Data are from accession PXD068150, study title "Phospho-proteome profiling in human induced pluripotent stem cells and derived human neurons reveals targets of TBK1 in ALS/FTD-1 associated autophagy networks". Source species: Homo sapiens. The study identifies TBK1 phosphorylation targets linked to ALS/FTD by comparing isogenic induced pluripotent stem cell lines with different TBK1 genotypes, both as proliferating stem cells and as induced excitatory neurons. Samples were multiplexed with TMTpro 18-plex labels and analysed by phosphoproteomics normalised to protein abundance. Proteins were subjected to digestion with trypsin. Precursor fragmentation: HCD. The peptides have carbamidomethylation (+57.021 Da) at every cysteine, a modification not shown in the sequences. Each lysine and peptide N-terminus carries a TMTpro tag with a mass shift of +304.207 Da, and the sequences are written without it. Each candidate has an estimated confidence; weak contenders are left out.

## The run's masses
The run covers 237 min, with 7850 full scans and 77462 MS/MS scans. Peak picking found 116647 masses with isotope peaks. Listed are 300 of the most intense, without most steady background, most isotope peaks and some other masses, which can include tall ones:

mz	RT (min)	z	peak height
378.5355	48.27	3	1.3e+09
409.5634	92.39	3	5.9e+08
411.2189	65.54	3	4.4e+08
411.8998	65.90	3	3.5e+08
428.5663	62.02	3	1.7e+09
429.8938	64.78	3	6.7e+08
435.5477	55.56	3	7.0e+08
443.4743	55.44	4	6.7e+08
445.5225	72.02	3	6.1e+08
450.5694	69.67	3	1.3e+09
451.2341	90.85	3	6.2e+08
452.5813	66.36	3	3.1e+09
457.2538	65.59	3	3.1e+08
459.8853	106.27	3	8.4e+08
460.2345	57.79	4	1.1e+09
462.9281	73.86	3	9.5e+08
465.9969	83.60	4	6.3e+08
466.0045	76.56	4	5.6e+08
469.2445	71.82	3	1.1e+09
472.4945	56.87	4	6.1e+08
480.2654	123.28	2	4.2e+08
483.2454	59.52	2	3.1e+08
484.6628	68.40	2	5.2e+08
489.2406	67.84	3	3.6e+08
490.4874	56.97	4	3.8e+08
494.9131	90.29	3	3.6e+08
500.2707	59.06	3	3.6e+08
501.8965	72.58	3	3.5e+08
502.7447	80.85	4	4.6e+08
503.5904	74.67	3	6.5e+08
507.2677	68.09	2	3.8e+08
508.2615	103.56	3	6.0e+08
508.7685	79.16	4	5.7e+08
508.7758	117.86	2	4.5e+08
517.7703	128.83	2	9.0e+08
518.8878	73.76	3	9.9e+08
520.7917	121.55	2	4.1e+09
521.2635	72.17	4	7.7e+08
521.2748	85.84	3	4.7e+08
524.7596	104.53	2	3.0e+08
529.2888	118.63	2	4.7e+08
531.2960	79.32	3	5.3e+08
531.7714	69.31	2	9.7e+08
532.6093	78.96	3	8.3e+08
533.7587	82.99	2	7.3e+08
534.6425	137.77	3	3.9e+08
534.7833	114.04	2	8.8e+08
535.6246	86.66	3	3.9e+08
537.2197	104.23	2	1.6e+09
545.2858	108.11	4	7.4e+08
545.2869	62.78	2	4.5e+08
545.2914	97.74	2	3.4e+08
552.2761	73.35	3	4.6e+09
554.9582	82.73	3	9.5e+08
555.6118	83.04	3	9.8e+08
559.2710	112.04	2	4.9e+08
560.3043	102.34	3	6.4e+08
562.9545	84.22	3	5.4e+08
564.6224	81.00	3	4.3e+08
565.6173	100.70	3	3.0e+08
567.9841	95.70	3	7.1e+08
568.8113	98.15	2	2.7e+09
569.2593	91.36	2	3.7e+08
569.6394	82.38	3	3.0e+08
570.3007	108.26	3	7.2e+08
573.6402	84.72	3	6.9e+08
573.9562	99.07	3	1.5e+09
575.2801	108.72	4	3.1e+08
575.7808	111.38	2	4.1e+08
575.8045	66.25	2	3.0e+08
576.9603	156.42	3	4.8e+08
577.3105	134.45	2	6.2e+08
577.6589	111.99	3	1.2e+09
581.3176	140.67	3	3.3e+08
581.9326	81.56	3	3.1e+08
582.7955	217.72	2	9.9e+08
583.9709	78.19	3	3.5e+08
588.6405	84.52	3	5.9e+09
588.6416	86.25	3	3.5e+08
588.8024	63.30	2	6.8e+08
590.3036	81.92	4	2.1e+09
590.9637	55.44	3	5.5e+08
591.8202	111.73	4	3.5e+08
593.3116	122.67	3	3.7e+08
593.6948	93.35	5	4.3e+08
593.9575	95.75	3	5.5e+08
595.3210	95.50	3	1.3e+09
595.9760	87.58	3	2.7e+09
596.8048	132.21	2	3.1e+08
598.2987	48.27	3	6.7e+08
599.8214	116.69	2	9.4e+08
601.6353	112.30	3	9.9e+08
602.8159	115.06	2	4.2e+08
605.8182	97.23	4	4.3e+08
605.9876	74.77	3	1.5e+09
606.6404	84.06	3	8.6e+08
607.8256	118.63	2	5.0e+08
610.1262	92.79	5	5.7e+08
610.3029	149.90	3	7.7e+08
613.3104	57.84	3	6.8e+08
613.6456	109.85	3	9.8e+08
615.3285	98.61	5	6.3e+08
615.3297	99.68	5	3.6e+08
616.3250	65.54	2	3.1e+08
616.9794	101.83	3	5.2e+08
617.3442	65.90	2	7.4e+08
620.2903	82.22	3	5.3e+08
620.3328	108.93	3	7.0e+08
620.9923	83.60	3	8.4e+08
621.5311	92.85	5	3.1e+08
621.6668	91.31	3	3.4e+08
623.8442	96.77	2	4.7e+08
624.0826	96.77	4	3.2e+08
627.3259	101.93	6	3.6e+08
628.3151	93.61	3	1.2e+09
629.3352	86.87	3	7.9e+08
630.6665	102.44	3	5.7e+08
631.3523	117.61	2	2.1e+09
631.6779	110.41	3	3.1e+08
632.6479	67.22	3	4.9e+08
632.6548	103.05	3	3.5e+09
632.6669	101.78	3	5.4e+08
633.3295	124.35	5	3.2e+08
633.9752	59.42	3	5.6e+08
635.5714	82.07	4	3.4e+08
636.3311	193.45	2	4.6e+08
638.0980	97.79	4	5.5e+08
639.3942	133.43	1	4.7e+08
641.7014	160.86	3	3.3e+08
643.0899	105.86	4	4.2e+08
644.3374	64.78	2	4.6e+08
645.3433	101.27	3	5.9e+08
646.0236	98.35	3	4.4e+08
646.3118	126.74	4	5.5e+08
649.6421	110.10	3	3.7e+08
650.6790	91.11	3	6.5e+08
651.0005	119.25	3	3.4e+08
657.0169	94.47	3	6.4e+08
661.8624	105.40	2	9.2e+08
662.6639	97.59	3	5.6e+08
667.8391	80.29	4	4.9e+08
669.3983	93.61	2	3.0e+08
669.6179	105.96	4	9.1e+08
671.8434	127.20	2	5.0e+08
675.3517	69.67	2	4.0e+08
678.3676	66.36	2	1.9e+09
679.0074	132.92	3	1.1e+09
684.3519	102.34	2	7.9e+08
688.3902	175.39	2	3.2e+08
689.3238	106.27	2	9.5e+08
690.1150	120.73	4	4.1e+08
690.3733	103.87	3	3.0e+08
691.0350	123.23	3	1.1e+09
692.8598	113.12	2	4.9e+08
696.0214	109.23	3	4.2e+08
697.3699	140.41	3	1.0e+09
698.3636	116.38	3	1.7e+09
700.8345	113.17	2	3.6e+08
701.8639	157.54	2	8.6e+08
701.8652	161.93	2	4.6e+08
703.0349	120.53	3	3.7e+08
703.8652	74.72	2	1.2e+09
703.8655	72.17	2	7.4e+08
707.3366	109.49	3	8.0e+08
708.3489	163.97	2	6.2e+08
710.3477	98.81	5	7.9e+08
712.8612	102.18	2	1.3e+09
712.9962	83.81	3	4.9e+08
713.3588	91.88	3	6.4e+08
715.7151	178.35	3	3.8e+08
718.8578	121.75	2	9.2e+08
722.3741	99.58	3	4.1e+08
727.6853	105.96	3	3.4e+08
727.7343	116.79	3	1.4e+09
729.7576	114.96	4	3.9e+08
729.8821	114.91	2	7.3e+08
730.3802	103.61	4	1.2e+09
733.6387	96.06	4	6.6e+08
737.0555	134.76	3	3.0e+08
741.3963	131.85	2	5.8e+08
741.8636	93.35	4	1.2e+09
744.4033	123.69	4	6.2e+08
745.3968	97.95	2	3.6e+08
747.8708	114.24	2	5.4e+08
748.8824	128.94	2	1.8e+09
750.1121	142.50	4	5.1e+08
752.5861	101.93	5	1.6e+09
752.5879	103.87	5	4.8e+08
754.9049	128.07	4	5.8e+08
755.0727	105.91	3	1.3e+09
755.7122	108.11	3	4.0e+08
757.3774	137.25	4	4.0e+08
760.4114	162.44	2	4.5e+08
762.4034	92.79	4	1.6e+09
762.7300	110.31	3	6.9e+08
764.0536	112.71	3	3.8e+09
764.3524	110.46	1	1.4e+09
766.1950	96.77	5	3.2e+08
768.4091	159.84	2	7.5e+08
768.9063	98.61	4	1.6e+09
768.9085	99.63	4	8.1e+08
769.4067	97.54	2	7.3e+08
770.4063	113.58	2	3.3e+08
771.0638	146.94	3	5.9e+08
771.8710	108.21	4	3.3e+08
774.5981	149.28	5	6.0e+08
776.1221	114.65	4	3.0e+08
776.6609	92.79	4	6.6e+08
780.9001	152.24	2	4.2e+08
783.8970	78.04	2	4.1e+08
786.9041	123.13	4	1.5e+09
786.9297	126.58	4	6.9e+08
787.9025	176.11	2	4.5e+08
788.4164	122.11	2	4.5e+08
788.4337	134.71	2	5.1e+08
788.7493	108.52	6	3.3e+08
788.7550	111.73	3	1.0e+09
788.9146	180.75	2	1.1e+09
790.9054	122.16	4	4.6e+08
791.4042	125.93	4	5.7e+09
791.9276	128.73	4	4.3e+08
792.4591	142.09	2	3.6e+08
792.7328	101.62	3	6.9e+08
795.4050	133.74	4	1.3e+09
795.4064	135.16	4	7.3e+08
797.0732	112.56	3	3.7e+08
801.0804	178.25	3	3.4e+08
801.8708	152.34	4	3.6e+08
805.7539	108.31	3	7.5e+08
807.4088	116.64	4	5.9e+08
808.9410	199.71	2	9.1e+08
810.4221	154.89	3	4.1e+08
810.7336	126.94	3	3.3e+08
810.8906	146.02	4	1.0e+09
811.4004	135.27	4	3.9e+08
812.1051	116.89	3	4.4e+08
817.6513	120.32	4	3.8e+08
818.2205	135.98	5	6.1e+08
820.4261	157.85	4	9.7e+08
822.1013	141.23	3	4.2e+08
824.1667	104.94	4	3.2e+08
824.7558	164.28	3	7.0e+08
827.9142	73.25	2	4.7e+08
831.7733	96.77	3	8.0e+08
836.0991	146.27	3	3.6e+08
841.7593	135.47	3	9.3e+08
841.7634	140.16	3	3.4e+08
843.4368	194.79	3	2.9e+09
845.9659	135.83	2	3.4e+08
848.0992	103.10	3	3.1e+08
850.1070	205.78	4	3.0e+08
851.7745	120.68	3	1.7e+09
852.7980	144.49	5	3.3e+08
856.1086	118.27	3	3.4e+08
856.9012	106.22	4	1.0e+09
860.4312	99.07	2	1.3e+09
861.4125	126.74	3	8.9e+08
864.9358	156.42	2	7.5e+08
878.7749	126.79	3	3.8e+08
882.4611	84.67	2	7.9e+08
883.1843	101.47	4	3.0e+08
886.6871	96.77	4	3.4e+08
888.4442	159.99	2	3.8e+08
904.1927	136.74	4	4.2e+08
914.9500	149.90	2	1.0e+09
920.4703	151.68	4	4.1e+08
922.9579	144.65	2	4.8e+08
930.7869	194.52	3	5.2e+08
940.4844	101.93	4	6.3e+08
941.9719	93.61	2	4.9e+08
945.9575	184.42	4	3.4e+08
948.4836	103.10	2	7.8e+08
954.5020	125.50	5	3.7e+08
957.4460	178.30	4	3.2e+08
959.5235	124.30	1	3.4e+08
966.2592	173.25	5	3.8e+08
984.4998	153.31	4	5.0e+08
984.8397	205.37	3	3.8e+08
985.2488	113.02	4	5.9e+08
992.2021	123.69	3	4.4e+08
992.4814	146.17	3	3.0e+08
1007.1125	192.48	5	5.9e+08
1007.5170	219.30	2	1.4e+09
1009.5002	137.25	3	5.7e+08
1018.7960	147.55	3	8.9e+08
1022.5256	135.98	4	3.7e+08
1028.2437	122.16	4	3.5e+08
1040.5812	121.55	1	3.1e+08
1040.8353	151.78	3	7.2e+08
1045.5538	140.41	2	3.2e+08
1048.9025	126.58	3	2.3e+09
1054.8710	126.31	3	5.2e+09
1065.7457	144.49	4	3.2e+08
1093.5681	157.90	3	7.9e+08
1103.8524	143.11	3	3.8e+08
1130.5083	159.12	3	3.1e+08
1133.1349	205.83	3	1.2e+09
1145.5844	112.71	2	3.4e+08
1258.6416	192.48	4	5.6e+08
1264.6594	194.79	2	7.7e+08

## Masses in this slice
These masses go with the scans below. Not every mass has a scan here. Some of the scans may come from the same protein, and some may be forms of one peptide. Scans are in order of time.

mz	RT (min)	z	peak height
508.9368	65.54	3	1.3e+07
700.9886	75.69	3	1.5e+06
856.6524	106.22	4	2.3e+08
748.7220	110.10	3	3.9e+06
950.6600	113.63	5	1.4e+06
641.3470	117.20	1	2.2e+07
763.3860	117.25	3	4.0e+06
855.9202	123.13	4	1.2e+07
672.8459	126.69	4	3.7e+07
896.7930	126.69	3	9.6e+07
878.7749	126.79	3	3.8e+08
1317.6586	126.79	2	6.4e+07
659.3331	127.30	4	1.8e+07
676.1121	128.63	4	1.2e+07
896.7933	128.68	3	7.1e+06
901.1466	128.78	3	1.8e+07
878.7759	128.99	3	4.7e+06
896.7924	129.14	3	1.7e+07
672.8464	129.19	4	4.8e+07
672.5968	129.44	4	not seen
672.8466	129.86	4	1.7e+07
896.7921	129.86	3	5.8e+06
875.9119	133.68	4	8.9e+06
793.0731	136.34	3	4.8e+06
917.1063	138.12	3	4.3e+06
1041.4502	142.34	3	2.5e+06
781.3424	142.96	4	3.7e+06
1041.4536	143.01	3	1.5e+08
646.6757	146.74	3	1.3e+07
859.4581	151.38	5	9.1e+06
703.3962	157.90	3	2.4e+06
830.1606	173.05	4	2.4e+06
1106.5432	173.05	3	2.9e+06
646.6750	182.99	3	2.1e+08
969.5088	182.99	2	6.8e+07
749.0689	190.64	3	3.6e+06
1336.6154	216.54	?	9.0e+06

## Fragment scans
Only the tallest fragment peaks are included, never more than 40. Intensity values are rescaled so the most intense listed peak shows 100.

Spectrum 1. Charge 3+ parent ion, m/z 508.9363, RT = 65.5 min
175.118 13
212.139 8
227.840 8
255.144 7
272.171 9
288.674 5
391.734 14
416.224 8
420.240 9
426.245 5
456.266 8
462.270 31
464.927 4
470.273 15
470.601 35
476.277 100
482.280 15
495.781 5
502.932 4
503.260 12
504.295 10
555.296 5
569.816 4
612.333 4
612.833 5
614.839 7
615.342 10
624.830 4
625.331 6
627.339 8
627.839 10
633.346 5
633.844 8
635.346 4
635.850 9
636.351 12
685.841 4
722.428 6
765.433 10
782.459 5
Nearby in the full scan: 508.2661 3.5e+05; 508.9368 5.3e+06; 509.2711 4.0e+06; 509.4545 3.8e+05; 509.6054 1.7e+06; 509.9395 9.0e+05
Peak labels: 175.118 (y1); 272.171 (y2); 416.224 (y4); 782.459 (y7); 391.734 (y7²⁺); 420.240 (b1); 288.674 (b2²⁺); 555.296 (b6²⁺); 255.144 (y2-NH3); 765.433 (y7-NH3); 426.245 (y8-H3PO4²⁺); 504.295 (y9-H3PO4²⁺); 476.277 (precursor-H3PO4³⁺); 502.932 (precursor-H2O³⁺); 503.260 (precursor-NH3³⁺)
Proposed sequence: DRS(ph)PIRGSPR 99%

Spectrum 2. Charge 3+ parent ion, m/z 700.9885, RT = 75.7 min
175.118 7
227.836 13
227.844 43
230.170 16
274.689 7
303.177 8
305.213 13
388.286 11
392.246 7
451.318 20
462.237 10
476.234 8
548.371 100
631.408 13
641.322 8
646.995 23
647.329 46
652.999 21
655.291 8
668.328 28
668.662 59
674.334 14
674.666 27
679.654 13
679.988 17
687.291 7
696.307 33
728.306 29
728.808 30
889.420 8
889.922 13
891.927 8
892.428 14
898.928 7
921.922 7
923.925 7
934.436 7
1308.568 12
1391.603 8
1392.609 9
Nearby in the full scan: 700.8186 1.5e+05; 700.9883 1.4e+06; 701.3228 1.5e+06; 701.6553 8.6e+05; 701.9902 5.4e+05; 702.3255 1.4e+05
Peak labels: 451.318 (y1); 548.371 (y2); 274.689 (y2²⁺); 476.234 (b5²⁺); 631.408 (y3-H3PO4); 934.436 (b5-NH3); 1308.568 (b8-CH4SO); 728.306 (b9-H3PO4²⁺); 668.328 (precursor-H3PO4³⁺); 679.654 (precursor-CH4SO³⁺); 305.213 (tag ion); 668.662 (precursor-H3PO4³⁺ M+1); 679.988 (precursor-CH4SO³⁺ M+1); 728.808 (b9-H3PO4²⁺ M+1)
Proposed sequence: RSECNM(ox)CNT(ph)PK 90%

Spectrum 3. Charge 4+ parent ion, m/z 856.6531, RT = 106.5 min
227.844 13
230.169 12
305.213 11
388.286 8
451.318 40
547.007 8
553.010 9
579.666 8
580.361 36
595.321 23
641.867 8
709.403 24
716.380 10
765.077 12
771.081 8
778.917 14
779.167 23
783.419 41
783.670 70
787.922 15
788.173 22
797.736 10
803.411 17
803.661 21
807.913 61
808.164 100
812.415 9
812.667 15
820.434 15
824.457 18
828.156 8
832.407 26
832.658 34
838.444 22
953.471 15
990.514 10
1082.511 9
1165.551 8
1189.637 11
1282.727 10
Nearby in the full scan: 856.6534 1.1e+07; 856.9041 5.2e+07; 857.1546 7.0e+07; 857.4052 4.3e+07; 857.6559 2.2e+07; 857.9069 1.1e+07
Peak labels: none made
Proposed sequence: no peptide assigned

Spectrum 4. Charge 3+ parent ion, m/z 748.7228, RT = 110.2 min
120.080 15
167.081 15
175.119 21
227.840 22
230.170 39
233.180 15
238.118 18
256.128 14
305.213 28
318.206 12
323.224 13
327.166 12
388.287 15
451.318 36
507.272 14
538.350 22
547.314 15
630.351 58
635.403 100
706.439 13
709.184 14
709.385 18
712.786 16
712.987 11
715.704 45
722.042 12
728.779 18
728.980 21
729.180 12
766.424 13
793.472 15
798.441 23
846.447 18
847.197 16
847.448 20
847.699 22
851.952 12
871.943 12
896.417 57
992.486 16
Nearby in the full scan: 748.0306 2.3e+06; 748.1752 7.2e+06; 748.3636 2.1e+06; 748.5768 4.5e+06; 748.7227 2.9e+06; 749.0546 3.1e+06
Peak labels: 451.318 (y1); 538.350 (y2); 635.403 (y3); 318.206 (y3²⁺); 706.439 (y4); 793.472 (y5); 547.314 (b2); 896.417 (b5); 630.351 (b3-H3PO4); 798.441 (b5-H3PO4); 238.118 (int. APS-H2O); 256.128 (int. APS); 327.166 (int. APSA); 305.213 (tag ion)
Proposed sequence: NQT(ph)PAPSAAQTSAPSK 99%

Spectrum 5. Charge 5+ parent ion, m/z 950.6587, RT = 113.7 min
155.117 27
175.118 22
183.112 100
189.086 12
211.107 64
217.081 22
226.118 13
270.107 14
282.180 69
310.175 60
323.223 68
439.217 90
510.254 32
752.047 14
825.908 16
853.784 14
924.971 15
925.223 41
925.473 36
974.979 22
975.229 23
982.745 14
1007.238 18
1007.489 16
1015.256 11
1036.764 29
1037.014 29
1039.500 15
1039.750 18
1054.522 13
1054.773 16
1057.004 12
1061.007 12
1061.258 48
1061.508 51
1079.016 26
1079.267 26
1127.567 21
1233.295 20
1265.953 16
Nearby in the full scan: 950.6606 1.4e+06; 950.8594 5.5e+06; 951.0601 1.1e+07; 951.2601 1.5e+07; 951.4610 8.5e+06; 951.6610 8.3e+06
Peak labels: none made
Proposed sequence: unidentified

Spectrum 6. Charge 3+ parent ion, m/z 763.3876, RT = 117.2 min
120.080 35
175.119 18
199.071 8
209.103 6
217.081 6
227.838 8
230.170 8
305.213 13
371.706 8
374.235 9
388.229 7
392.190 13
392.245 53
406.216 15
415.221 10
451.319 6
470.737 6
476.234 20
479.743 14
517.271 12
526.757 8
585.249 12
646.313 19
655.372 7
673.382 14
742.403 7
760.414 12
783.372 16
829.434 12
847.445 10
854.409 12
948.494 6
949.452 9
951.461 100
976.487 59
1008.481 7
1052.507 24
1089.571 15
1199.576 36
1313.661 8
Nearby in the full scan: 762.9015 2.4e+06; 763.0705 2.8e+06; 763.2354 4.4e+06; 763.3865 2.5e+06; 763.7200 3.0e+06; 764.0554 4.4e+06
Peak labels: 175.119 (y1); 388.229 (y3); 517.271 (y4); 646.313 (y5); 783.372 (y6); 392.190 (y6²⁺); 854.409 (y7); 951.461 (y8); 476.234 (y8²⁺); 1052.507 (y9); 526.757 (y9²⁺); 1199.576 (y10); 392.245 (b1); 673.382 (b4); 760.414 (b5); 847.445 (b6); 976.487 (b7); 1089.571 (b8); 655.372 (b4-H2O); 742.403 (b5-H2O); 829.434 (b6-H2O); 948.494 (a7); 199.071 (int. SE-H2O); 209.103 (int. AH); 217.081 (int. SE); 585.249 (int. PPSSSE); 120.080 (imm F); 305.213 (tag ion)
Proposed sequence: SPPSSSEIFTPAHEENVR 99%

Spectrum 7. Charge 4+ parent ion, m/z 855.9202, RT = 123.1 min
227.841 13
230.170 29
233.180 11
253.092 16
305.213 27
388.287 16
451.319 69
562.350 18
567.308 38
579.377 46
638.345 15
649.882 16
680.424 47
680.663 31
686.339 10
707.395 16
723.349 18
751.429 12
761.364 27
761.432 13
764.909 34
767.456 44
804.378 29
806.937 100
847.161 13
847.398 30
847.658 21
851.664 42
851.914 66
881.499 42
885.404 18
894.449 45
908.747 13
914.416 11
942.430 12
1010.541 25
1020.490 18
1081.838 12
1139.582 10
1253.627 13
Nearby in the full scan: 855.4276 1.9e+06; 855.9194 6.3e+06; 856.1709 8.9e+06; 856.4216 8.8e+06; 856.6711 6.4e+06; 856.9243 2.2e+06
Peak labels: 451.319 (y1); 579.377 (y2); 680.424 (y3); 767.456 (y4); 881.499 (y5); 1010.541 (y6); 1139.582 (y7); 1253.627 (y8); 567.308 (b2); 638.345 (b3); 751.429 (b4); 649.882 (b6²⁺); 707.395 (b7²⁺); 764.909 (b8²⁺); 894.449 (b11²⁺); 1020.490 (b13²⁺); 680.663 (b13³⁺); 723.349 (b14³⁺); 761.364 (b15³⁺); 804.378 (b16³⁺); 847.398 (b17³⁺); 885.404 (b18³⁺); 914.416 (b19³⁺); 562.350 (y2-NH3); 851.664 (precursor-NH3⁴⁺); 253.092 (int. DH); 305.213 (tag ion); 851.914 (precursor-NH3⁴⁺ M+1)
Proposed sequence: FDALKDDDSGDHDQNEENSTQK 99%

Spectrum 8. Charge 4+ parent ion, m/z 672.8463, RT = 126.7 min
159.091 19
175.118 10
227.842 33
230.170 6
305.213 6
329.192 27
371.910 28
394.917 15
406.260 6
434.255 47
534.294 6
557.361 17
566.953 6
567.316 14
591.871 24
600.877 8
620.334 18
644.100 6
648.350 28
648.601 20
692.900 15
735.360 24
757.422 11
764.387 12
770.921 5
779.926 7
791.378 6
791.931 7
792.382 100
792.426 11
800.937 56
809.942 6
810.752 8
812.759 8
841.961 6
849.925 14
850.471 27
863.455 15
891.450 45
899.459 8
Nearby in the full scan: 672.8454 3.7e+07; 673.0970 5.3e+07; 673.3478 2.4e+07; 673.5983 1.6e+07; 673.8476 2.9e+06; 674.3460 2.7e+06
Peak labels: 175.118 (y1); 329.192 (y3); 557.361 (y7²⁺); 371.910 (y7³⁺); 600.877 (y8²⁺); 849.925 (y12²⁺); 566.953 (y12³⁺); 899.459 (y13²⁺); 434.255 (b1); 620.334 (b2); 735.360 (b3); 792.382 (b4); 891.450 (b5); 591.871 (y8-H2O²⁺); 692.900 (y10-H2O²⁺); 757.422 (y11-H2O²⁺); 800.937 (y12-H3PO4²⁺); 850.471 (y13-H3PO4²⁺); 406.260 (a1); 764.387 (a4); 863.455 (a5); 648.350 (precursor-H3PO4⁴⁺); 159.091 (imm W); 305.213 (tag ion); 648.601 (precursor-H3PO4⁴⁺ M+1)
Proposed sequence: EWN(deam)GVVS(ph)ESDSPVKRPGR 80%; something unlisted 20%

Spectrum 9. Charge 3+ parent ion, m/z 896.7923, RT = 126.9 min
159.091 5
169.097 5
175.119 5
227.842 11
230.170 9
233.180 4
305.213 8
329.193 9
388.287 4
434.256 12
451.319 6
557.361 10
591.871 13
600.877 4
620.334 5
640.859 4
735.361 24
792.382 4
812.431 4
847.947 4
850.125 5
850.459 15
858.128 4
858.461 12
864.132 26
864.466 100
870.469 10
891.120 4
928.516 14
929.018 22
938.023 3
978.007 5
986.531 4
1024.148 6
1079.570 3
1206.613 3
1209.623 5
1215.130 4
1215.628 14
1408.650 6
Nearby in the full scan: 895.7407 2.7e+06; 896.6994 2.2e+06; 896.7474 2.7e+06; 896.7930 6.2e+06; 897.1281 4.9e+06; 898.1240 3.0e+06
Peak labels: 175.119 (y1); 329.193 (y3); 557.361 (y7²⁺); 600.877 (y8²⁺); 434.256 (b1); 620.334 (b2); 735.361 (b3); 792.382 (b4); 591.871 (y8-H2O²⁺); 928.516 (y15-H3PO4²⁺); 864.132 (precursor-H3PO4³⁺); 891.120 (precursor-NH3³⁺); 159.091 (imm W); 305.213 (tag ion); 929.018 (y15-H3PO4²⁺ M+1)
Proposed sequence: EWN(deam)GVVSES(ph)DSPVKRPGR 90%

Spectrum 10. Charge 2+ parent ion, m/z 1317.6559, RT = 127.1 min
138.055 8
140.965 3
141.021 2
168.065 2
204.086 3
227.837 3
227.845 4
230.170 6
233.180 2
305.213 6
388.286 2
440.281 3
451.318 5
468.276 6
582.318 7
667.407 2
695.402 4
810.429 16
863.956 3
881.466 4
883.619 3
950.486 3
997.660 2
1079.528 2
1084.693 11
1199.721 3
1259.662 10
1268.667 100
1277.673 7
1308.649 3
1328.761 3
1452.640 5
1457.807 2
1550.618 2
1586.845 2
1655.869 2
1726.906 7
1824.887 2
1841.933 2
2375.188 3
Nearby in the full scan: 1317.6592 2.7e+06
Peak labels: 451.318 (y1); 883.619 (y2); 997.660 (y3); 1084.693 (y4); 1199.721 (y5); 1328.761 (y6); 1457.807 (y7); 1586.845 (y8); 1824.887 (y10); 468.276 (b1); 582.318 (b2); 695.402 (b3); 810.429 (b4); 881.466 (b5); 1550.618 (b10); 1655.869 (y9-H3PO4); 1726.906 (y10-H3PO4); 863.956 (y10-H3PO4²⁺); 1841.933 (y11-H3PO4); 950.486 (b6-H3PO4); 1079.528 (b7-H3PO4); 1452.640 (b10-H3PO4); 440.281 (a1); 667.407 (a3); 1268.667 (precursor-H3PO4²⁺); 1308.649 (precursor-H2O²⁺); 305.213 (tag ion)
Proposed sequence: YNLDAS(ph)EEEDSNKK 99%

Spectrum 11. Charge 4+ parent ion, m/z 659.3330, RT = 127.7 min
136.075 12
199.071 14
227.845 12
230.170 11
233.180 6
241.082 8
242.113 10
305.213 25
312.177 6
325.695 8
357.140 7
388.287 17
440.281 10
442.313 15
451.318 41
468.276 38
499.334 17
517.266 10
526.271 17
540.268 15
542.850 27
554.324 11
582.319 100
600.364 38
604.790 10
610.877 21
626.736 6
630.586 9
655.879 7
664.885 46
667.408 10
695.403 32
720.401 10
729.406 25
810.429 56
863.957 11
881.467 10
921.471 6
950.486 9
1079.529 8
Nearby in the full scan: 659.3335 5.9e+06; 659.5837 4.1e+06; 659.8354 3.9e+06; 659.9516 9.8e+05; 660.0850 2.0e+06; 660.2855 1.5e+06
Same neutral mass as scan 10, at another charge. The peaks in common include scan 10's b1, b2, b3, b4, b5 and y1.
Peak labels: 451.318 (y1); 442.313 (y2²⁺); 499.334 (y3²⁺); 542.850 (y4²⁺); 600.364 (y5²⁺); 664.885 (y6²⁺); 729.406 (y7²⁺); 468.276 (b1); 582.319 (b2); 695.403 (b3); 810.429 (b4); 881.467 (b5); 655.879 (y6-H2O²⁺); 720.401 (y7-H2O²⁺); 863.957 (y10-H3PO4²⁺); 921.471 (y11-H3PO4²⁺); 950.486 (b6-H3PO4); 1079.529 (b7-H3PO4); 440.281 (a1); 554.324 (a2); 667.408 (a3); 136.075 (imm Y); 305.213 (tag ion)
Proposed sequence: YNLDAS(ph)EEEDSNKK 99%

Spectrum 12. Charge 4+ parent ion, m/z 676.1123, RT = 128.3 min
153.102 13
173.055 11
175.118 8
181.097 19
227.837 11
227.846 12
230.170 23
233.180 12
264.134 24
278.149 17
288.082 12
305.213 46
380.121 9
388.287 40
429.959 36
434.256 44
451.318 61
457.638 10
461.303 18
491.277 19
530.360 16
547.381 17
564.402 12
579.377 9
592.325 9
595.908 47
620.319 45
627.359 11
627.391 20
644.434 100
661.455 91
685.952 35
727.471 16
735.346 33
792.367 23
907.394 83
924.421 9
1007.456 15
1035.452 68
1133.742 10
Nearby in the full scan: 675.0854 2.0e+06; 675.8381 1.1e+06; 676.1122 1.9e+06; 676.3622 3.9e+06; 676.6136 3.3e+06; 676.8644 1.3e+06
Peak labels: 451.318 (y1); 564.402 (y2); 661.455 (y3); 547.381 (y4²⁺); 595.908 (y5²⁺); 644.434 (y6²⁺); 429.959 (y6³⁺); 434.256 (b1); 491.277 (b2); 620.319 (b3); 735.346 (b4); 792.367 (b5); 907.394 (b6); 1035.452 (b7); 685.952 (y7-H3PO4²⁺); 592.325 (a3); 1007.456 (a7); 173.055 (int. DG); 288.082 (int. DGD); 380.121 (int. PTT(ph)); 530.360 (int. PK); 305.213 (tag ion)
Proposed sequence: EGEDGDQPTT(ph)PPKPLK 95%

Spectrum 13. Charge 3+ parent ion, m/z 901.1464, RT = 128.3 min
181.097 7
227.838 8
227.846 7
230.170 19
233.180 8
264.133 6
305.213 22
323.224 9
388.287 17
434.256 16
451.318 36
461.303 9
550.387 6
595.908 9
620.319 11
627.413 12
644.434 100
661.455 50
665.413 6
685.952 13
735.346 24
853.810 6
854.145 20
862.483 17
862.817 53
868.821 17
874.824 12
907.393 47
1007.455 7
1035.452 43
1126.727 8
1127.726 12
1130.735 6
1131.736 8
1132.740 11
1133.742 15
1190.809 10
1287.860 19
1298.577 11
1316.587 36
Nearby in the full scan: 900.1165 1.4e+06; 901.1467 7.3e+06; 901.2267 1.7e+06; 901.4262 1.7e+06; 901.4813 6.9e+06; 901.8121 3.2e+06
Same neutral mass as scan 12, in a different charge state and at about the same time. Recurring here: scan 12's b3, b4, b6, b7, y1, y3, y5²⁺ and y6²⁺.
Peak labels: 451.318 (y1); 661.455 (y3); 1190.809 (y5); 595.908 (y5²⁺); 1287.860 (y6); 644.434 (y6²⁺); 434.256 (b1); 620.319 (b3); 735.346 (b4); 907.393 (b6); 1035.452 (b7); 685.952 (y7-H3PO4²⁺); 1316.587 (b10-H3PO4); 1007.455 (a7); 627.413 (int. PPK); 305.213 (tag ion)
Proposed sequence: EGEDGDQPTT(ph)PPKPLK 95%

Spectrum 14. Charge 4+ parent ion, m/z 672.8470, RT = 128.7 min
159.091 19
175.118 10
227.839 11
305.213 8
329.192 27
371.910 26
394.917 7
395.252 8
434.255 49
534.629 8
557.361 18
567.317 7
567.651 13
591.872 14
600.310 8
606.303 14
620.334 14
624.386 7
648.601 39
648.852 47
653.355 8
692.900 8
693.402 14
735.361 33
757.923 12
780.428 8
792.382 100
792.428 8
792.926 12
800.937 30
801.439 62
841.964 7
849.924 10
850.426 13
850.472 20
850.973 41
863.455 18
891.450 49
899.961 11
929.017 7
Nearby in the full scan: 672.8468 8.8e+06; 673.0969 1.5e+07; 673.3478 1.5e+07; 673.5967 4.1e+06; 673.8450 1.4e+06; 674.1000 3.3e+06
The same neutral mass as scan 9, in a different charge state, but 2 min later. A modification may sit on another residue here, which would move the fragments between the two sites. Shared peaks include scan 9's b1, b2, b3, b4, y1, y3 and y7²⁺.
Peak labels: 175.118 (y1); 329.192 (y3); 557.361 (y7²⁺); 371.910 (y7³⁺); 849.924 (y12²⁺); 434.255 (b1); 620.334 (b2); 735.361 (b3); 792.382 (b4); 891.450 (b5); 591.872 (y8-H3PO4²⁺); 692.900 (y10-H3PO4²⁺); 800.937 (y12-H3PO4²⁺); 850.472 (y13-H3PO4²⁺); 863.455 (a5); 159.091 (imm W); 305.213 (tag ion); 693.402 (y10-H3PO4²⁺ M+1); 850.426 (y12²⁺ M+1)
Proposed sequence: EWN(deam)GVVSESDS(ph)PVKRPGR 90%

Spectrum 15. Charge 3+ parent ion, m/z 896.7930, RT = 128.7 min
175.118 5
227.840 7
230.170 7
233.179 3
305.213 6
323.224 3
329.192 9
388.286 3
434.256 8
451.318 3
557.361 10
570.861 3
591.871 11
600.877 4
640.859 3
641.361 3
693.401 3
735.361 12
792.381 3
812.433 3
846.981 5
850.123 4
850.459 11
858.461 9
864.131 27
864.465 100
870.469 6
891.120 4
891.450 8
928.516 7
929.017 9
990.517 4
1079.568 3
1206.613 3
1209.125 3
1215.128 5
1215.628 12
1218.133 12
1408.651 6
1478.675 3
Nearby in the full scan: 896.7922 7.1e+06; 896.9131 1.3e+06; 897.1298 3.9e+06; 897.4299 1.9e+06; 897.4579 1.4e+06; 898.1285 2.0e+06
Same neutral mass as scan 14, in a different charge state and at about the same time. A modification may sit on another residue here, which would move the fragments between the two sites. Recurring here: that scan's b1, b3, b4, b5, y1, y3 and y7²⁺.
Peak labels: 175.118 (y1); 329.192 (y3); 557.361 (y7²⁺); 600.877 (y8²⁺); 434.256 (b1); 735.361 (b3); 792.381 (b4); 891.450 (b5); 990.517 (b6); 591.871 (y8-H2O²⁺); 928.516 (y15-H3PO4²⁺); 864.131 (precursor-H3PO4³⁺); 891.120 (precursor-NH3³⁺); 305.213 (tag ion); 929.017 (y15-H3PO4²⁺ M+1)
Proposed sequence: EWN(deam)GVVS(ph)ESDSPVKRPGR 90%

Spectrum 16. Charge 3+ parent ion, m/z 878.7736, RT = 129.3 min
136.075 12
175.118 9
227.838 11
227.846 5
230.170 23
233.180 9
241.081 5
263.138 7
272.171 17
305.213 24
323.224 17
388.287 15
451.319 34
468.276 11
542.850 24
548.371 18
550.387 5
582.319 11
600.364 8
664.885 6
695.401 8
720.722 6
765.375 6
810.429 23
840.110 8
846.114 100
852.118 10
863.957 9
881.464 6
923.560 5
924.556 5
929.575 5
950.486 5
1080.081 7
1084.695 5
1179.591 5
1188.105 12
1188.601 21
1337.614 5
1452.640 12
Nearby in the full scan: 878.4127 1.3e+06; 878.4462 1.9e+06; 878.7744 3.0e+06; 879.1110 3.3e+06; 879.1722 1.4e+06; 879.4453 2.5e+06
Same neutral mass as scan 10, in a different charge state, but 2 min later. The peaks in common include scan 10's b1, b2, b3, b4, b5, y1 and y4.
Peak labels: 451.319 (y1); 1084.695 (y4); 542.850 (y4²⁺); 600.364 (y5²⁺); 664.885 (y6²⁺); 468.276 (b1); 582.319 (b2); 695.401 (b3); 810.429 (b4); 881.464 (b5); 863.957 (y10-H3PO4²⁺); 950.486 (b6-H3PO4); 1337.614 (b9-H3PO4); 1452.640 (b10-H3PO4); 846.114 (precursor-H3PO4³⁺); 136.075 (imm Y); 305.213 (tag ion)
Proposed sequence: YNLDAS(ph)EEEDSNKK 99%

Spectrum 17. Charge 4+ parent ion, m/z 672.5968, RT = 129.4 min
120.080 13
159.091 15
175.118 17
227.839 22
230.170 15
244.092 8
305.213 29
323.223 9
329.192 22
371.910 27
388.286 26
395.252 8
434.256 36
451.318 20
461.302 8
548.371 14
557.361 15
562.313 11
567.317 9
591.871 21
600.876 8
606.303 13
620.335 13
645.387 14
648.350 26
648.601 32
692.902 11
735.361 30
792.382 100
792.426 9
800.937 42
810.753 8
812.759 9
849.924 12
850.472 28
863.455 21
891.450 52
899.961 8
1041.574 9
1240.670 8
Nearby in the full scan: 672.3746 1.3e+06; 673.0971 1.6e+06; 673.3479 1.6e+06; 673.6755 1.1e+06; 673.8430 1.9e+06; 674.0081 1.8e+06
Compared with scan 9, this peptide measures about 1.00 Da lighter. The peaks in common include that scan's b1, b2, y1, y3 and y7²⁺.
Peak labels: 175.118 (y1); 329.192 (y3); 557.361 (y7²⁺); 371.910 (y7³⁺); 849.924 (y12²⁺); 434.256 (b1); 620.335 (b2); 591.871 (y8-H3PO4²⁺); 692.902 (y10-H3PO4²⁺); 800.937 (y12-H3PO4²⁺); 850.472 (y13-H3PO4²⁺); 159.091 (imm W); 305.213 (tag ion)
Proposed sequence: EWNGVVSESDS(ph)PVKRPGR 75%; EWNGVVSES(ph)DSPVKRPGR 15%
Same sequence; the site is what is uncertain.

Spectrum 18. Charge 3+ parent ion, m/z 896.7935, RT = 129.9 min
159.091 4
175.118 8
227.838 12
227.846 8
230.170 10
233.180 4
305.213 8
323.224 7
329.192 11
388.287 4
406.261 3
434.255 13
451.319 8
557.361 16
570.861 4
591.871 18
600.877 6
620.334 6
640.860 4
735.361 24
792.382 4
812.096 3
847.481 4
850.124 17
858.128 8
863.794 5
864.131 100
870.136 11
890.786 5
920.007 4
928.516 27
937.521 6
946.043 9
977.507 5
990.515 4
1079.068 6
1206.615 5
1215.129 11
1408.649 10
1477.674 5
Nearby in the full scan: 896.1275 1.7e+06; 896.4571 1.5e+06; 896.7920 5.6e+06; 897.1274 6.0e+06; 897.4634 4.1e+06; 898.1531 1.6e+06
The same neutral mass as scan 14, at another charge. A modification may sit on another residue here, which would move the fragments between the two sites. Shared peaks include that scan's b1, b2, b3, b4, y1, y3 and y7²⁺.
Peak labels: 175.118 (y1); 329.192 (y3); 557.361 (y7²⁺); 600.877 (y8²⁺); 977.507 (y15²⁺); 434.255 (b1); 620.334 (b2); 735.361 (b3); 792.382 (b4); 990.515 (b6); 591.871 (y8-H2O²⁺); 928.516 (y15-H3PO4²⁺); 1079.068 (y17-H3PO4²⁺); 1477.674 (b11-H3PO4); 406.261 (a1); 864.131 (precursor-H3PO4³⁺); 890.786 (precursor-H2O³⁺); 159.091 (imm W); 305.213 (tag ion)
Proposed sequence: EWN(deam)GVVSES(ph)DSPVKRPGR 85%; something unlisted 15%

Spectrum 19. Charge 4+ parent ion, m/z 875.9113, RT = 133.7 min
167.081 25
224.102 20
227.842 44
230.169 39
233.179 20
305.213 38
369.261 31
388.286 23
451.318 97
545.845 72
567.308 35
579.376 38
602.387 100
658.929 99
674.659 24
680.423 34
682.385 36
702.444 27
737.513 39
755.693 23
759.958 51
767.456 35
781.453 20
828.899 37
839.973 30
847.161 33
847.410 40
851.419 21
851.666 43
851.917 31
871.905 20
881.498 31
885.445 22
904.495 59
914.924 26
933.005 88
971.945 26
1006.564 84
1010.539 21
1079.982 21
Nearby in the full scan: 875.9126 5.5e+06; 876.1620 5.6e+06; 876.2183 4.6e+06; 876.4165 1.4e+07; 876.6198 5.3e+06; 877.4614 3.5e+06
Compared with scan 7, this peptide measures about 79.96 Da heavier. Shared peaks include that scan's b2, y1, y2, y3, y4, y5 and y6.
Peak labels: 451.318 (y1); 579.376 (y2); 680.423 (y3); 767.456 (y4); 881.498 (y5); 1010.539 (y6); 567.308 (b2); 885.445 (b11-H3PO4²⁺); 851.419 (precursor-H3PO4⁴⁺); 305.213 (tag ion); 851.666 (precursor-H3PO4⁴⁺ M+1); 851.917 (precursor-H3PO4⁴⁺ M+2)
Proposed sequence: FDALKDDDS(ph)GDHDQNEENSTQK 90%

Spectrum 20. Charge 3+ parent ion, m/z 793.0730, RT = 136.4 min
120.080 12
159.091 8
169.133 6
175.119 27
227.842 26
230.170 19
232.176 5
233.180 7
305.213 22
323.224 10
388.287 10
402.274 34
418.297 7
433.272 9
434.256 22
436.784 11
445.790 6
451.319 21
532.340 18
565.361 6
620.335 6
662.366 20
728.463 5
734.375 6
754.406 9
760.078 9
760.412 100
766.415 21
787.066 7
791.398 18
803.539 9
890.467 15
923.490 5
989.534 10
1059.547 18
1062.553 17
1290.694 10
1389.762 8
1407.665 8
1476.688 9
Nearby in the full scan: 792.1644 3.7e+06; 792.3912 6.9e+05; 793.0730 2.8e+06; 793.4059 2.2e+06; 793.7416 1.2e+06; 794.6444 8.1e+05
Compared with scan 9, this peptide measures about 311.16 Da lighter. The peaks in common include that scan's b1, b2 and y1.
Peak labels: 175.119 (y1); 803.539 (y4); 402.274 (y4²⁺); 434.256 (b1); 620.335 (b2); 734.375 (b3); 791.398 (b4); 890.467 (b5); 989.534 (b6); 1407.665 (b10); 436.784 (y5-H3PO4²⁺); 1290.694 (y9-H3PO4); 1389.762 (y10-H3PO4); 923.490 (y14-H3PO4²⁺); 1059.547 (b7-NH3); 1476.688 (b11-H3PO4); 760.412 (precursor-H3PO4³⁺); 787.066 (precursor-H2O³⁺); 159.091 (imm W); 305.213 (tag ion)
Proposed sequence: EWNGVVSESDS(ph)PVKR 90%

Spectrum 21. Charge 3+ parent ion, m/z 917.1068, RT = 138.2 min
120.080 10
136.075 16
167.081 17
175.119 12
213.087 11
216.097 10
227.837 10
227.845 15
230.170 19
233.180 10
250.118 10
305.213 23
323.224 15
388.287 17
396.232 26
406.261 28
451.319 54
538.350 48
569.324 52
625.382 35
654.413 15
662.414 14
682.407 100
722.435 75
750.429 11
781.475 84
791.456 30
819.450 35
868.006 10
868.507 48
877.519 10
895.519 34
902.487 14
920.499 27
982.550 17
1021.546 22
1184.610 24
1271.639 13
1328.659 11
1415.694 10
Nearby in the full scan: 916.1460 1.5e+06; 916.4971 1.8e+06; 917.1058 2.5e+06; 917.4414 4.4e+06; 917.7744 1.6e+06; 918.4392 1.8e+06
Peak labels: 451.319 (y1); 538.350 (y2); 625.382 (y3); 722.435 (y4); 406.261 (b1); 569.324 (b2); 682.407 (b3); 781.475 (b4); 895.519 (b5); 982.550 (b6); 1184.610 (b8); 1271.639 (b9); 1328.659 (b10); 1415.694 (b11); 791.456 (y5-H3PO4); 396.232 (y5-H3PO4²⁺); 920.499 (y6-H3PO4); 1021.546 (y7-H3PO4); 654.413 (a3); 216.097 (int. SQ); 136.075 (imm Y); 305.213 (tag ion)
Proposed sequence: TYLVNSSDSGSSQTES(ph)PSSK 99%

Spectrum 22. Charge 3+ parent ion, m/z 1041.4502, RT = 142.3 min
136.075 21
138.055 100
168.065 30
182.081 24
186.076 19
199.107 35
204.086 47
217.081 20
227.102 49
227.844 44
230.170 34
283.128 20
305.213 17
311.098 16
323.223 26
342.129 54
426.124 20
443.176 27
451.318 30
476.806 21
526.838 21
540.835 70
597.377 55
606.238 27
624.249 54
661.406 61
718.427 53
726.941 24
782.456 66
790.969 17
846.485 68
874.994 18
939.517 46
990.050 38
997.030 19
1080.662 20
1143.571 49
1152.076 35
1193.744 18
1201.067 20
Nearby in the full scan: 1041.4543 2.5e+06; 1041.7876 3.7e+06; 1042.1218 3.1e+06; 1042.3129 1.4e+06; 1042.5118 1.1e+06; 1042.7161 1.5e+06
Peak labels: 182.081 (y1); 283.128 (y2); 624.249 (y5); 476.806 (b3²⁺); 1080.662 (b4); 540.835 (b4²⁺); 1193.744 (b5); 597.377 (b5²⁺); 661.406 (b6²⁺); 718.427 (b7²⁺); 782.456 (b8²⁺); 846.485 (b9²⁺); 874.994 (b10²⁺); 939.517 (b11²⁺); 997.030 (b12²⁺); 606.238 (y5-H2O); 1201.067 (b16-H3PO4²⁺); 199.107 (int. PE-CO); 217.081 (int. DT); 227.102 (int. PE); 342.129 (int. DPE); 443.176 (int. PEDT); 136.075 (imm Y); 305.213 (tag ion)
Proposed sequence: KQSQIQNQQGEDS(ph)GS(ph)DPEDTY 99%

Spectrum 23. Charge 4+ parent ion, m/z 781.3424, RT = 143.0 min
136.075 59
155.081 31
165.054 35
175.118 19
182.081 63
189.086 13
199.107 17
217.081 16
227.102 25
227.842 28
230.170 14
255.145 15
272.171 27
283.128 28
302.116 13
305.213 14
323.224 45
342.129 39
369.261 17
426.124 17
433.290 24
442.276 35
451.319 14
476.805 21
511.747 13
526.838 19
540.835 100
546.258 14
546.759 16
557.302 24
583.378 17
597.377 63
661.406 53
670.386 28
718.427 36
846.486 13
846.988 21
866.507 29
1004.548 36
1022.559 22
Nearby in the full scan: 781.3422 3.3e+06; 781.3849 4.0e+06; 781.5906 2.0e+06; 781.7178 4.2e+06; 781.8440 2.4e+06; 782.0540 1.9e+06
The same neutral mass as scan 22, in a different charge state. The peaks in common include scan 22's b3²⁺, b4²⁺, b5²⁺, b6²⁺, b7²⁺, b9²⁺, y1 and y2.
Peak labels: 182.081 (y1); 283.128 (y2); 369.261 (b1²⁺); 433.290 (b2²⁺); 476.805 (b3²⁺); 540.835 (b4²⁺); 597.377 (b5²⁺); 661.406 (b6²⁺); 718.427 (b7²⁺); 846.486 (b9²⁺); 189.086 (int. DT-CO); 199.107 (int. PE-CO); 217.081 (int. DT); 227.102 (int. PE); 342.129 (int. DPE); 136.075 (imm Y); 305.213 (tag ion); 846.988 (b9²⁺ M+1)
Proposed sequence: KQSQIQNQQGEDS(ph)GS(ph)DPEDTY 95%

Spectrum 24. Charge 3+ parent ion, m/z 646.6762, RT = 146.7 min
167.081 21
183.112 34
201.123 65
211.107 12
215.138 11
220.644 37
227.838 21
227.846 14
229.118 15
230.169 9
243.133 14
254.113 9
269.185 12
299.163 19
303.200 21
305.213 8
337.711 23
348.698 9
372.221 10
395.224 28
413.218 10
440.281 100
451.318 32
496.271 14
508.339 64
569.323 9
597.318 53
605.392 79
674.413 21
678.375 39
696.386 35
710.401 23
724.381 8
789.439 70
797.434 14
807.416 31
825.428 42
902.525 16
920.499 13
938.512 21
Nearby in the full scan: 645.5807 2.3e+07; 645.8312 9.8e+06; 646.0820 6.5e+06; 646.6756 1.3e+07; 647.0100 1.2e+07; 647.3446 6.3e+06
Peak labels: 451.318 (y1); 508.339 (y2); 605.392 (y3); 303.200 (y3²⁺); 696.386 (b3); 825.428 (b4); 938.512 (b5); 674.413 (y4-H3PO4); 337.711 (y4-H3PO4²⁺); 789.439 (y5-H3PO4); 395.224 (y5-H3PO4²⁺); 902.525 (y6-H3PO4); 678.375 (b3-H2O); 807.416 (b4-H2O); 920.499 (b5-H2O); 797.434 (a4); 201.123 (int. LD-CO); 215.138 (int. EL-CO); 229.118 (int. LD); 243.133 (int. EL); 305.213 (tag ion)
Proposed sequence: EVYELLDS(ph)PGK 90%; EYVELLDS(ph)PGK 5%
The peaks leave doubt about the order of one residue pair.

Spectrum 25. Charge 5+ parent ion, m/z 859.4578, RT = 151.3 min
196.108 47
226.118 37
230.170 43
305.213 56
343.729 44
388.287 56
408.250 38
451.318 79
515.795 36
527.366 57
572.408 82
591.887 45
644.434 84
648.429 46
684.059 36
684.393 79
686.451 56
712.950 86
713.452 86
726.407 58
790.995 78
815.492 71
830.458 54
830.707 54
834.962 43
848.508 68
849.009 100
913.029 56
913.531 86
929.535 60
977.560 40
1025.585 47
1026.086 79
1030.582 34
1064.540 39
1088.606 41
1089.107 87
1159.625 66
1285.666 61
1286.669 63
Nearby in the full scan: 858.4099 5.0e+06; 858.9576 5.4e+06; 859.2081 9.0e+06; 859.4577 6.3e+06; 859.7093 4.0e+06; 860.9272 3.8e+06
Peak labels: 451.318 (y1); 644.434 (y6²⁺); 686.451 (y7-NH3²⁺); 305.213 (tag ion)
Proposed sequence: ES(ph)LTEAEVATEKEGEDGDQPTTPPKPLK 30%; ESLT(ph)EAEVATEKEGEDGDQPTTPPKPLK 15%; ESLTEAEVATEKEGEDGDQPTT(ph)PPKPLK 5%; something unlisted 50%
Same sequence; the site is what is uncertain.

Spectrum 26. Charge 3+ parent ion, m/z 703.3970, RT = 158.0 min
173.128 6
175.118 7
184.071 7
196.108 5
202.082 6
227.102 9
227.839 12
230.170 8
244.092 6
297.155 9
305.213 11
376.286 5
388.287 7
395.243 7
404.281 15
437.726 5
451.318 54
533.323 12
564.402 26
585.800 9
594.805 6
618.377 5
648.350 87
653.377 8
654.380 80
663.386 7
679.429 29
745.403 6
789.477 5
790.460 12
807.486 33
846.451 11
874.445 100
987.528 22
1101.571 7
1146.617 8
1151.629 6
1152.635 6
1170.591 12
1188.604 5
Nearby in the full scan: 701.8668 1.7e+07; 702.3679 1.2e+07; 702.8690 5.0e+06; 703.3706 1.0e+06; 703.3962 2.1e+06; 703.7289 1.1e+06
Peak labels: 451.318 (y1); 564.402 (y2); 679.429 (y3); 807.486 (y4); 404.281 (b1); 533.323 (b2); 648.350 (b3); 745.403 (b4); 874.445 (b5); 987.528 (b6); 1101.571 (b7); 1188.604 (b8); 789.477 (y4-H2O); 790.460 (y4-NH3); 395.243 (y4-H2O²⁺); 1170.591 (b8-H2O); 376.286 (a1); 846.451 (a5); 184.071 (int. NS-H2O); 202.082 (int. NS); 227.102 (int. PE); 244.092 (int. QD); 305.213 (tag ion)
Proposed sequence: VEDPEINSIQDIK 99%

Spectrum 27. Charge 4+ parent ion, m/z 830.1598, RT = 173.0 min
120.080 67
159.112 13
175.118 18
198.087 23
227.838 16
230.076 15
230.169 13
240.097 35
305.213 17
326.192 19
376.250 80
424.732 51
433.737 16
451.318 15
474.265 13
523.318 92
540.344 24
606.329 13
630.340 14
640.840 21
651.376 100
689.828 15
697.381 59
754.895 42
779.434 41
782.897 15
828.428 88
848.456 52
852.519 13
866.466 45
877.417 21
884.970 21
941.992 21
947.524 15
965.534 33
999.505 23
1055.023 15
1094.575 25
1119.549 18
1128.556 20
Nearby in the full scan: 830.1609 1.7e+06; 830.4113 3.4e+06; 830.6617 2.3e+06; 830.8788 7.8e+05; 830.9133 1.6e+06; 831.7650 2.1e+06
Peak labels: 175.118 (y1); 852.519 (y5); 606.329 (y8²⁺); 689.828 (y9²⁺); 877.417 (y12²⁺); 376.250 (b1); 523.318 (b2); 651.376 (b3); 779.434 (b4); 866.466 (b5); 965.534 (b6); 1094.575 (b7); 640.840 (y9-H3PO4²⁺); 697.381 (y10-H3PO4²⁺); 754.895 (y11-H3PO4²⁺); 828.428 (y12-H3PO4²⁺); 884.970 (y13-H3PO4²⁺); 941.992 (y14-H3PO4²⁺); 999.505 (y15-H3PO4²⁺); 848.456 (b5-H2O); 947.524 (b6-H2O); 230.076 (int. DN); 120.080 (imm F); 305.213 (tag ion)
Proposed sequence: AFQQSVEQDNLFDIS(ph)TEEGSTKR 85%; AFQQSVEQDNLFDIST(ph)EEGSTKR 10%
Same sequence; the site is what is uncertain.

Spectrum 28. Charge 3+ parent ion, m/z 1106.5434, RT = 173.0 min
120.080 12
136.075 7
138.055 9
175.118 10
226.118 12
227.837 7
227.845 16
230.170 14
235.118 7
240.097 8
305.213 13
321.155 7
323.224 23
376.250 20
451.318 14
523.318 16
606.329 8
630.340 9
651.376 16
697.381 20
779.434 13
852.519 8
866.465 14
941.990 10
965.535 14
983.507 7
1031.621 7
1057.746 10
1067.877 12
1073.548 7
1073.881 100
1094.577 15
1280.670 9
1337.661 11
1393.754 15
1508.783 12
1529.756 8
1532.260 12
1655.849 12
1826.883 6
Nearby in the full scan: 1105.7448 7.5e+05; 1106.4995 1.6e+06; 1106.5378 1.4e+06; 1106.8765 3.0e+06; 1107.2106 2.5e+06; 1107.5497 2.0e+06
Same neutral mass as scan 27, in a different charge state and at about the same time. The peaks in common include that scan's b3, b4, b5, b6, b7, y1, y5 and y8²⁺.
Peak labels: 175.118 (y1); 852.519 (y5); 606.329 (y8²⁺); 376.250 (b1); 523.318 (b2); 651.376 (b3); 779.434 (b4); 866.465 (b5); 965.535 (b6); 1094.577 (b7); 1337.661 (b9); 1826.883 (b13); 1280.670 (y9-H3PO4); 1393.754 (y10-H3PO4); 697.381 (y10-H3PO4²⁺); 1508.783 (y11-H3PO4); 1655.849 (y12-H3PO4); 941.990 (y14-H3PO4²⁺); 1073.881 (precursor-H3PO4³⁺); 120.080 (imm F); 305.213 (tag ion)
Proposed sequence: AFQQSVEQDNLFDIS(ph)TEEGSTKR 90%; AFQQSVEQDNLFDIST(ph)EEGSTKR 10%
Same sequence; the site is what is uncertain.

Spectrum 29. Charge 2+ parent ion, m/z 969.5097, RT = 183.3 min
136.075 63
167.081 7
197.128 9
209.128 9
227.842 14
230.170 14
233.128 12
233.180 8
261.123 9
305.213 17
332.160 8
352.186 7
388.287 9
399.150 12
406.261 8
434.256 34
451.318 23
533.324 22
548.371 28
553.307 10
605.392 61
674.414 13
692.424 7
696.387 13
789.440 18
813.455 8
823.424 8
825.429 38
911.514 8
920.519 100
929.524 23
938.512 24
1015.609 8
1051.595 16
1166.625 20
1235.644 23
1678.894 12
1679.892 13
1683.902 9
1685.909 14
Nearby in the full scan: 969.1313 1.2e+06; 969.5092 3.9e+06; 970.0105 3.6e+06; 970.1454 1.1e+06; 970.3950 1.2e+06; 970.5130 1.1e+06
Same neutral mass as scan 24, at another charge, but 37 min later. Shared peaks include that scan's b3, b4, b5, y1 and y3.
Peak labels: 451.318 (y1); 605.392 (y3); 434.256 (b1); 533.324 (b2); 696.387 (b3); 825.429 (b4); 938.512 (b5); 1051.595 (b6); 1166.625 (b7); 674.414 (y4-H3PO4); 789.440 (y5-H3PO4); 1015.609 (y7-H3PO4); 1235.644 (b8-H3PO4); 406.261 (a1); 920.519 (precursor-H3PO4²⁺); 136.075 (imm Y); 305.213 (tag ion)
Proposed sequence: EVYELLDS(ph)PGK 99%

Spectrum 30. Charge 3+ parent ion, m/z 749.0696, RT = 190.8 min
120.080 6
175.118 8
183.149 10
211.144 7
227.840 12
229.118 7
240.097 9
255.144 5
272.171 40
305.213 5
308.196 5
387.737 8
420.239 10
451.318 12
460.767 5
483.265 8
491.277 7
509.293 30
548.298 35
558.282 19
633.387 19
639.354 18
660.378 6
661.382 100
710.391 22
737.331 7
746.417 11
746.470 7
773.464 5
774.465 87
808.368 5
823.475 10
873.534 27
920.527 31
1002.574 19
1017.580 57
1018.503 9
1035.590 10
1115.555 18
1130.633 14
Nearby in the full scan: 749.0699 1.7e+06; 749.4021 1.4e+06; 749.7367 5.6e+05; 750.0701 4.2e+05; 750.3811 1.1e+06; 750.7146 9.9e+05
Peak labels: 175.118 (y1); 272.171 (y2); 737.331 (y7); 808.368 (y8); 1018.503 (y10); 1115.555 (y11); 558.282 (y11²⁺); 420.239 (b1); 491.277 (b2); 548.298 (b3); 661.382 (b4); 774.465 (b5); 873.534 (b6); 1002.574 (b7); 1130.633 (b8); 255.144 (y2-NH3); 483.265 (y5-H3PO4); 639.354 (y7-H3PO4); 710.391 (y8-H3PO4); 823.475 (y9-H3PO4); 920.527 (y10-H3PO4); 460.767 (y10-H3PO4²⁺); 1017.580 (y11-H3PO4); 509.293 (y11-H3PO4²⁺); 633.387 (a4); 746.470 (a5); 183.149 (int. PL-CO); 211.144 (int. PL); 229.118 (int. VE); 308.196 (int. PPL); 305.213 (tag ion)
Proposed sequence: DAGLLVEQPPLAGVAAS(ph)PR 99%

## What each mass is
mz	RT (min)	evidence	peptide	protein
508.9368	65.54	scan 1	DRS(ph)PIRGSPR	NCOA5
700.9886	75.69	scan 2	RSECNM(ox)CNT(ph)PK	ZRANB2
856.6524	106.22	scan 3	unknown	-
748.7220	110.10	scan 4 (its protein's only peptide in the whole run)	NQT(ph)PAPSAAQTSAPSK	DIP2B (rests on one peptide)
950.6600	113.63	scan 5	unknown	-
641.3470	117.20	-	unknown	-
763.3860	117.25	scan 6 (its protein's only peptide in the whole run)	SPPSSSEIFTPAHEENVR	MCRIP1 (rests on one peptide)
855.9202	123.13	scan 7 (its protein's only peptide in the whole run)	FDALKDDDSGDHDQNEENSTQK	EIF4E2 (rests on one peptide)
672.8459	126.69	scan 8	EWN(deam)GVVS(ph)ESDSPVKRPGR (uncertain)	LIG1, if the peptide is right
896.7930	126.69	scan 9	EWN(deam)GVVSES(ph)DSPVKRPGR	LIG1
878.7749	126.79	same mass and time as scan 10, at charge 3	YNLDAS(ph)EEEDSNKK	ZRANB2
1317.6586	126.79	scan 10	YNLDAS(ph)EEEDSNKK	ZRANB2
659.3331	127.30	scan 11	YNLDAS(ph)EEEDSNKK	ZRANB2
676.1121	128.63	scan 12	EGEDGDQPTT(ph)PPKPLK	LIG1
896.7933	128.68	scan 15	EWN(deam)GVVS(ph)ESDSPVKRPGR	LIG1
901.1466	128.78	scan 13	EGEDGDQPTT(ph)PPKPLK	LIG1
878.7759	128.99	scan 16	YNLDAS(ph)EEEDSNKK	ZRANB2
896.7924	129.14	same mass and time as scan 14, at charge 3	EWN(deam)GVVSESDS(ph)PVKRPGR	LIG1
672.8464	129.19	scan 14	EWN(deam)GVVSESDS(ph)PVKRPGR	LIG1
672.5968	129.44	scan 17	EWNGVVSESDS(ph)PVKRPGR (site uncertain)	LIG1
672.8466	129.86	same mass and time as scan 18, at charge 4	EWN(deam)GVVSES(ph)DSPVKRPGR	LIG1
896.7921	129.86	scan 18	EWN(deam)GVVSES(ph)DSPVKRPGR	LIG1
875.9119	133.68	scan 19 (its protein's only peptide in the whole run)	FDALKDDDS(ph)GDHDQNEENSTQK	EIF4E2 (rests on one peptide)
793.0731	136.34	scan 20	EWNGVVSESDS(ph)PVKR	LIG1
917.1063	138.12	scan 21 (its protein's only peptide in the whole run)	TYLVNSSDSGSSQTES(ph)PSSK	KATNBL1 (rests on one peptide)
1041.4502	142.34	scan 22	KQSQIQNQQGEDS(ph)GS(ph)DPEDTY	LIG1
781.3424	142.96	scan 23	KQSQIQNQQGEDS(ph)GS(ph)DPEDTY	LIG1
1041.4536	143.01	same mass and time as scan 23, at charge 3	KQSQIQNQQGEDS(ph)GS(ph)DPEDTY	LIG1
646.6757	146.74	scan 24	EVYELLDS(ph)PGK	PAICS
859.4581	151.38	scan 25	ES(ph)LTEAEVATEKEGEDGDQPTTPPKPLK (only a guess)	LIG1, if the peptide is right
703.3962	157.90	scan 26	VEDPEINSIQDIK	PDCD11
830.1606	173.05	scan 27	AFQQSVEQDNLFDIS(ph)TEEGSTKR (site uncertain)	PDCD11
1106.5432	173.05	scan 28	AFQQSVEQDNLFDIS(ph)TEEGSTKR (site uncertain)	PDCD11
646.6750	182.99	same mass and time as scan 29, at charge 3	EVYELLDS(ph)PGK	PAICS
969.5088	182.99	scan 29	EVYELLDS(ph)PGK	PAICS
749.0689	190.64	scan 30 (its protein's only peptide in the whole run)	DAGLLVEQPPLAGVAAS(ph)PR	NFATC2 (rests on one peptide)
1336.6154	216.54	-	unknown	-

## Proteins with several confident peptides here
- Scans 2, 10, 11 and 16: 2 peptides of Zinc finger Ran-binding domain-containing protein 2 (ZRANB2, O95218). These scans cover residues 82-92 and 183-196 of its 330 residues.
- Scans 9, 12, 13, 14, 15, 17, 18, 20, 22 and 23: 4 peptides of DNA ligase 1 (LIG1, P18858). These scans cover residues 41-58, 174-189 and 899-919 of its 919 residues. Scans 8 and 25 may belong here too.
- Scans 26, 27 and 28: 2 peptides of Protein RRP5 homolog (PDCD11, Q14690). These scans cover residues 22-44 and 1310-1322 of its 1871 residues.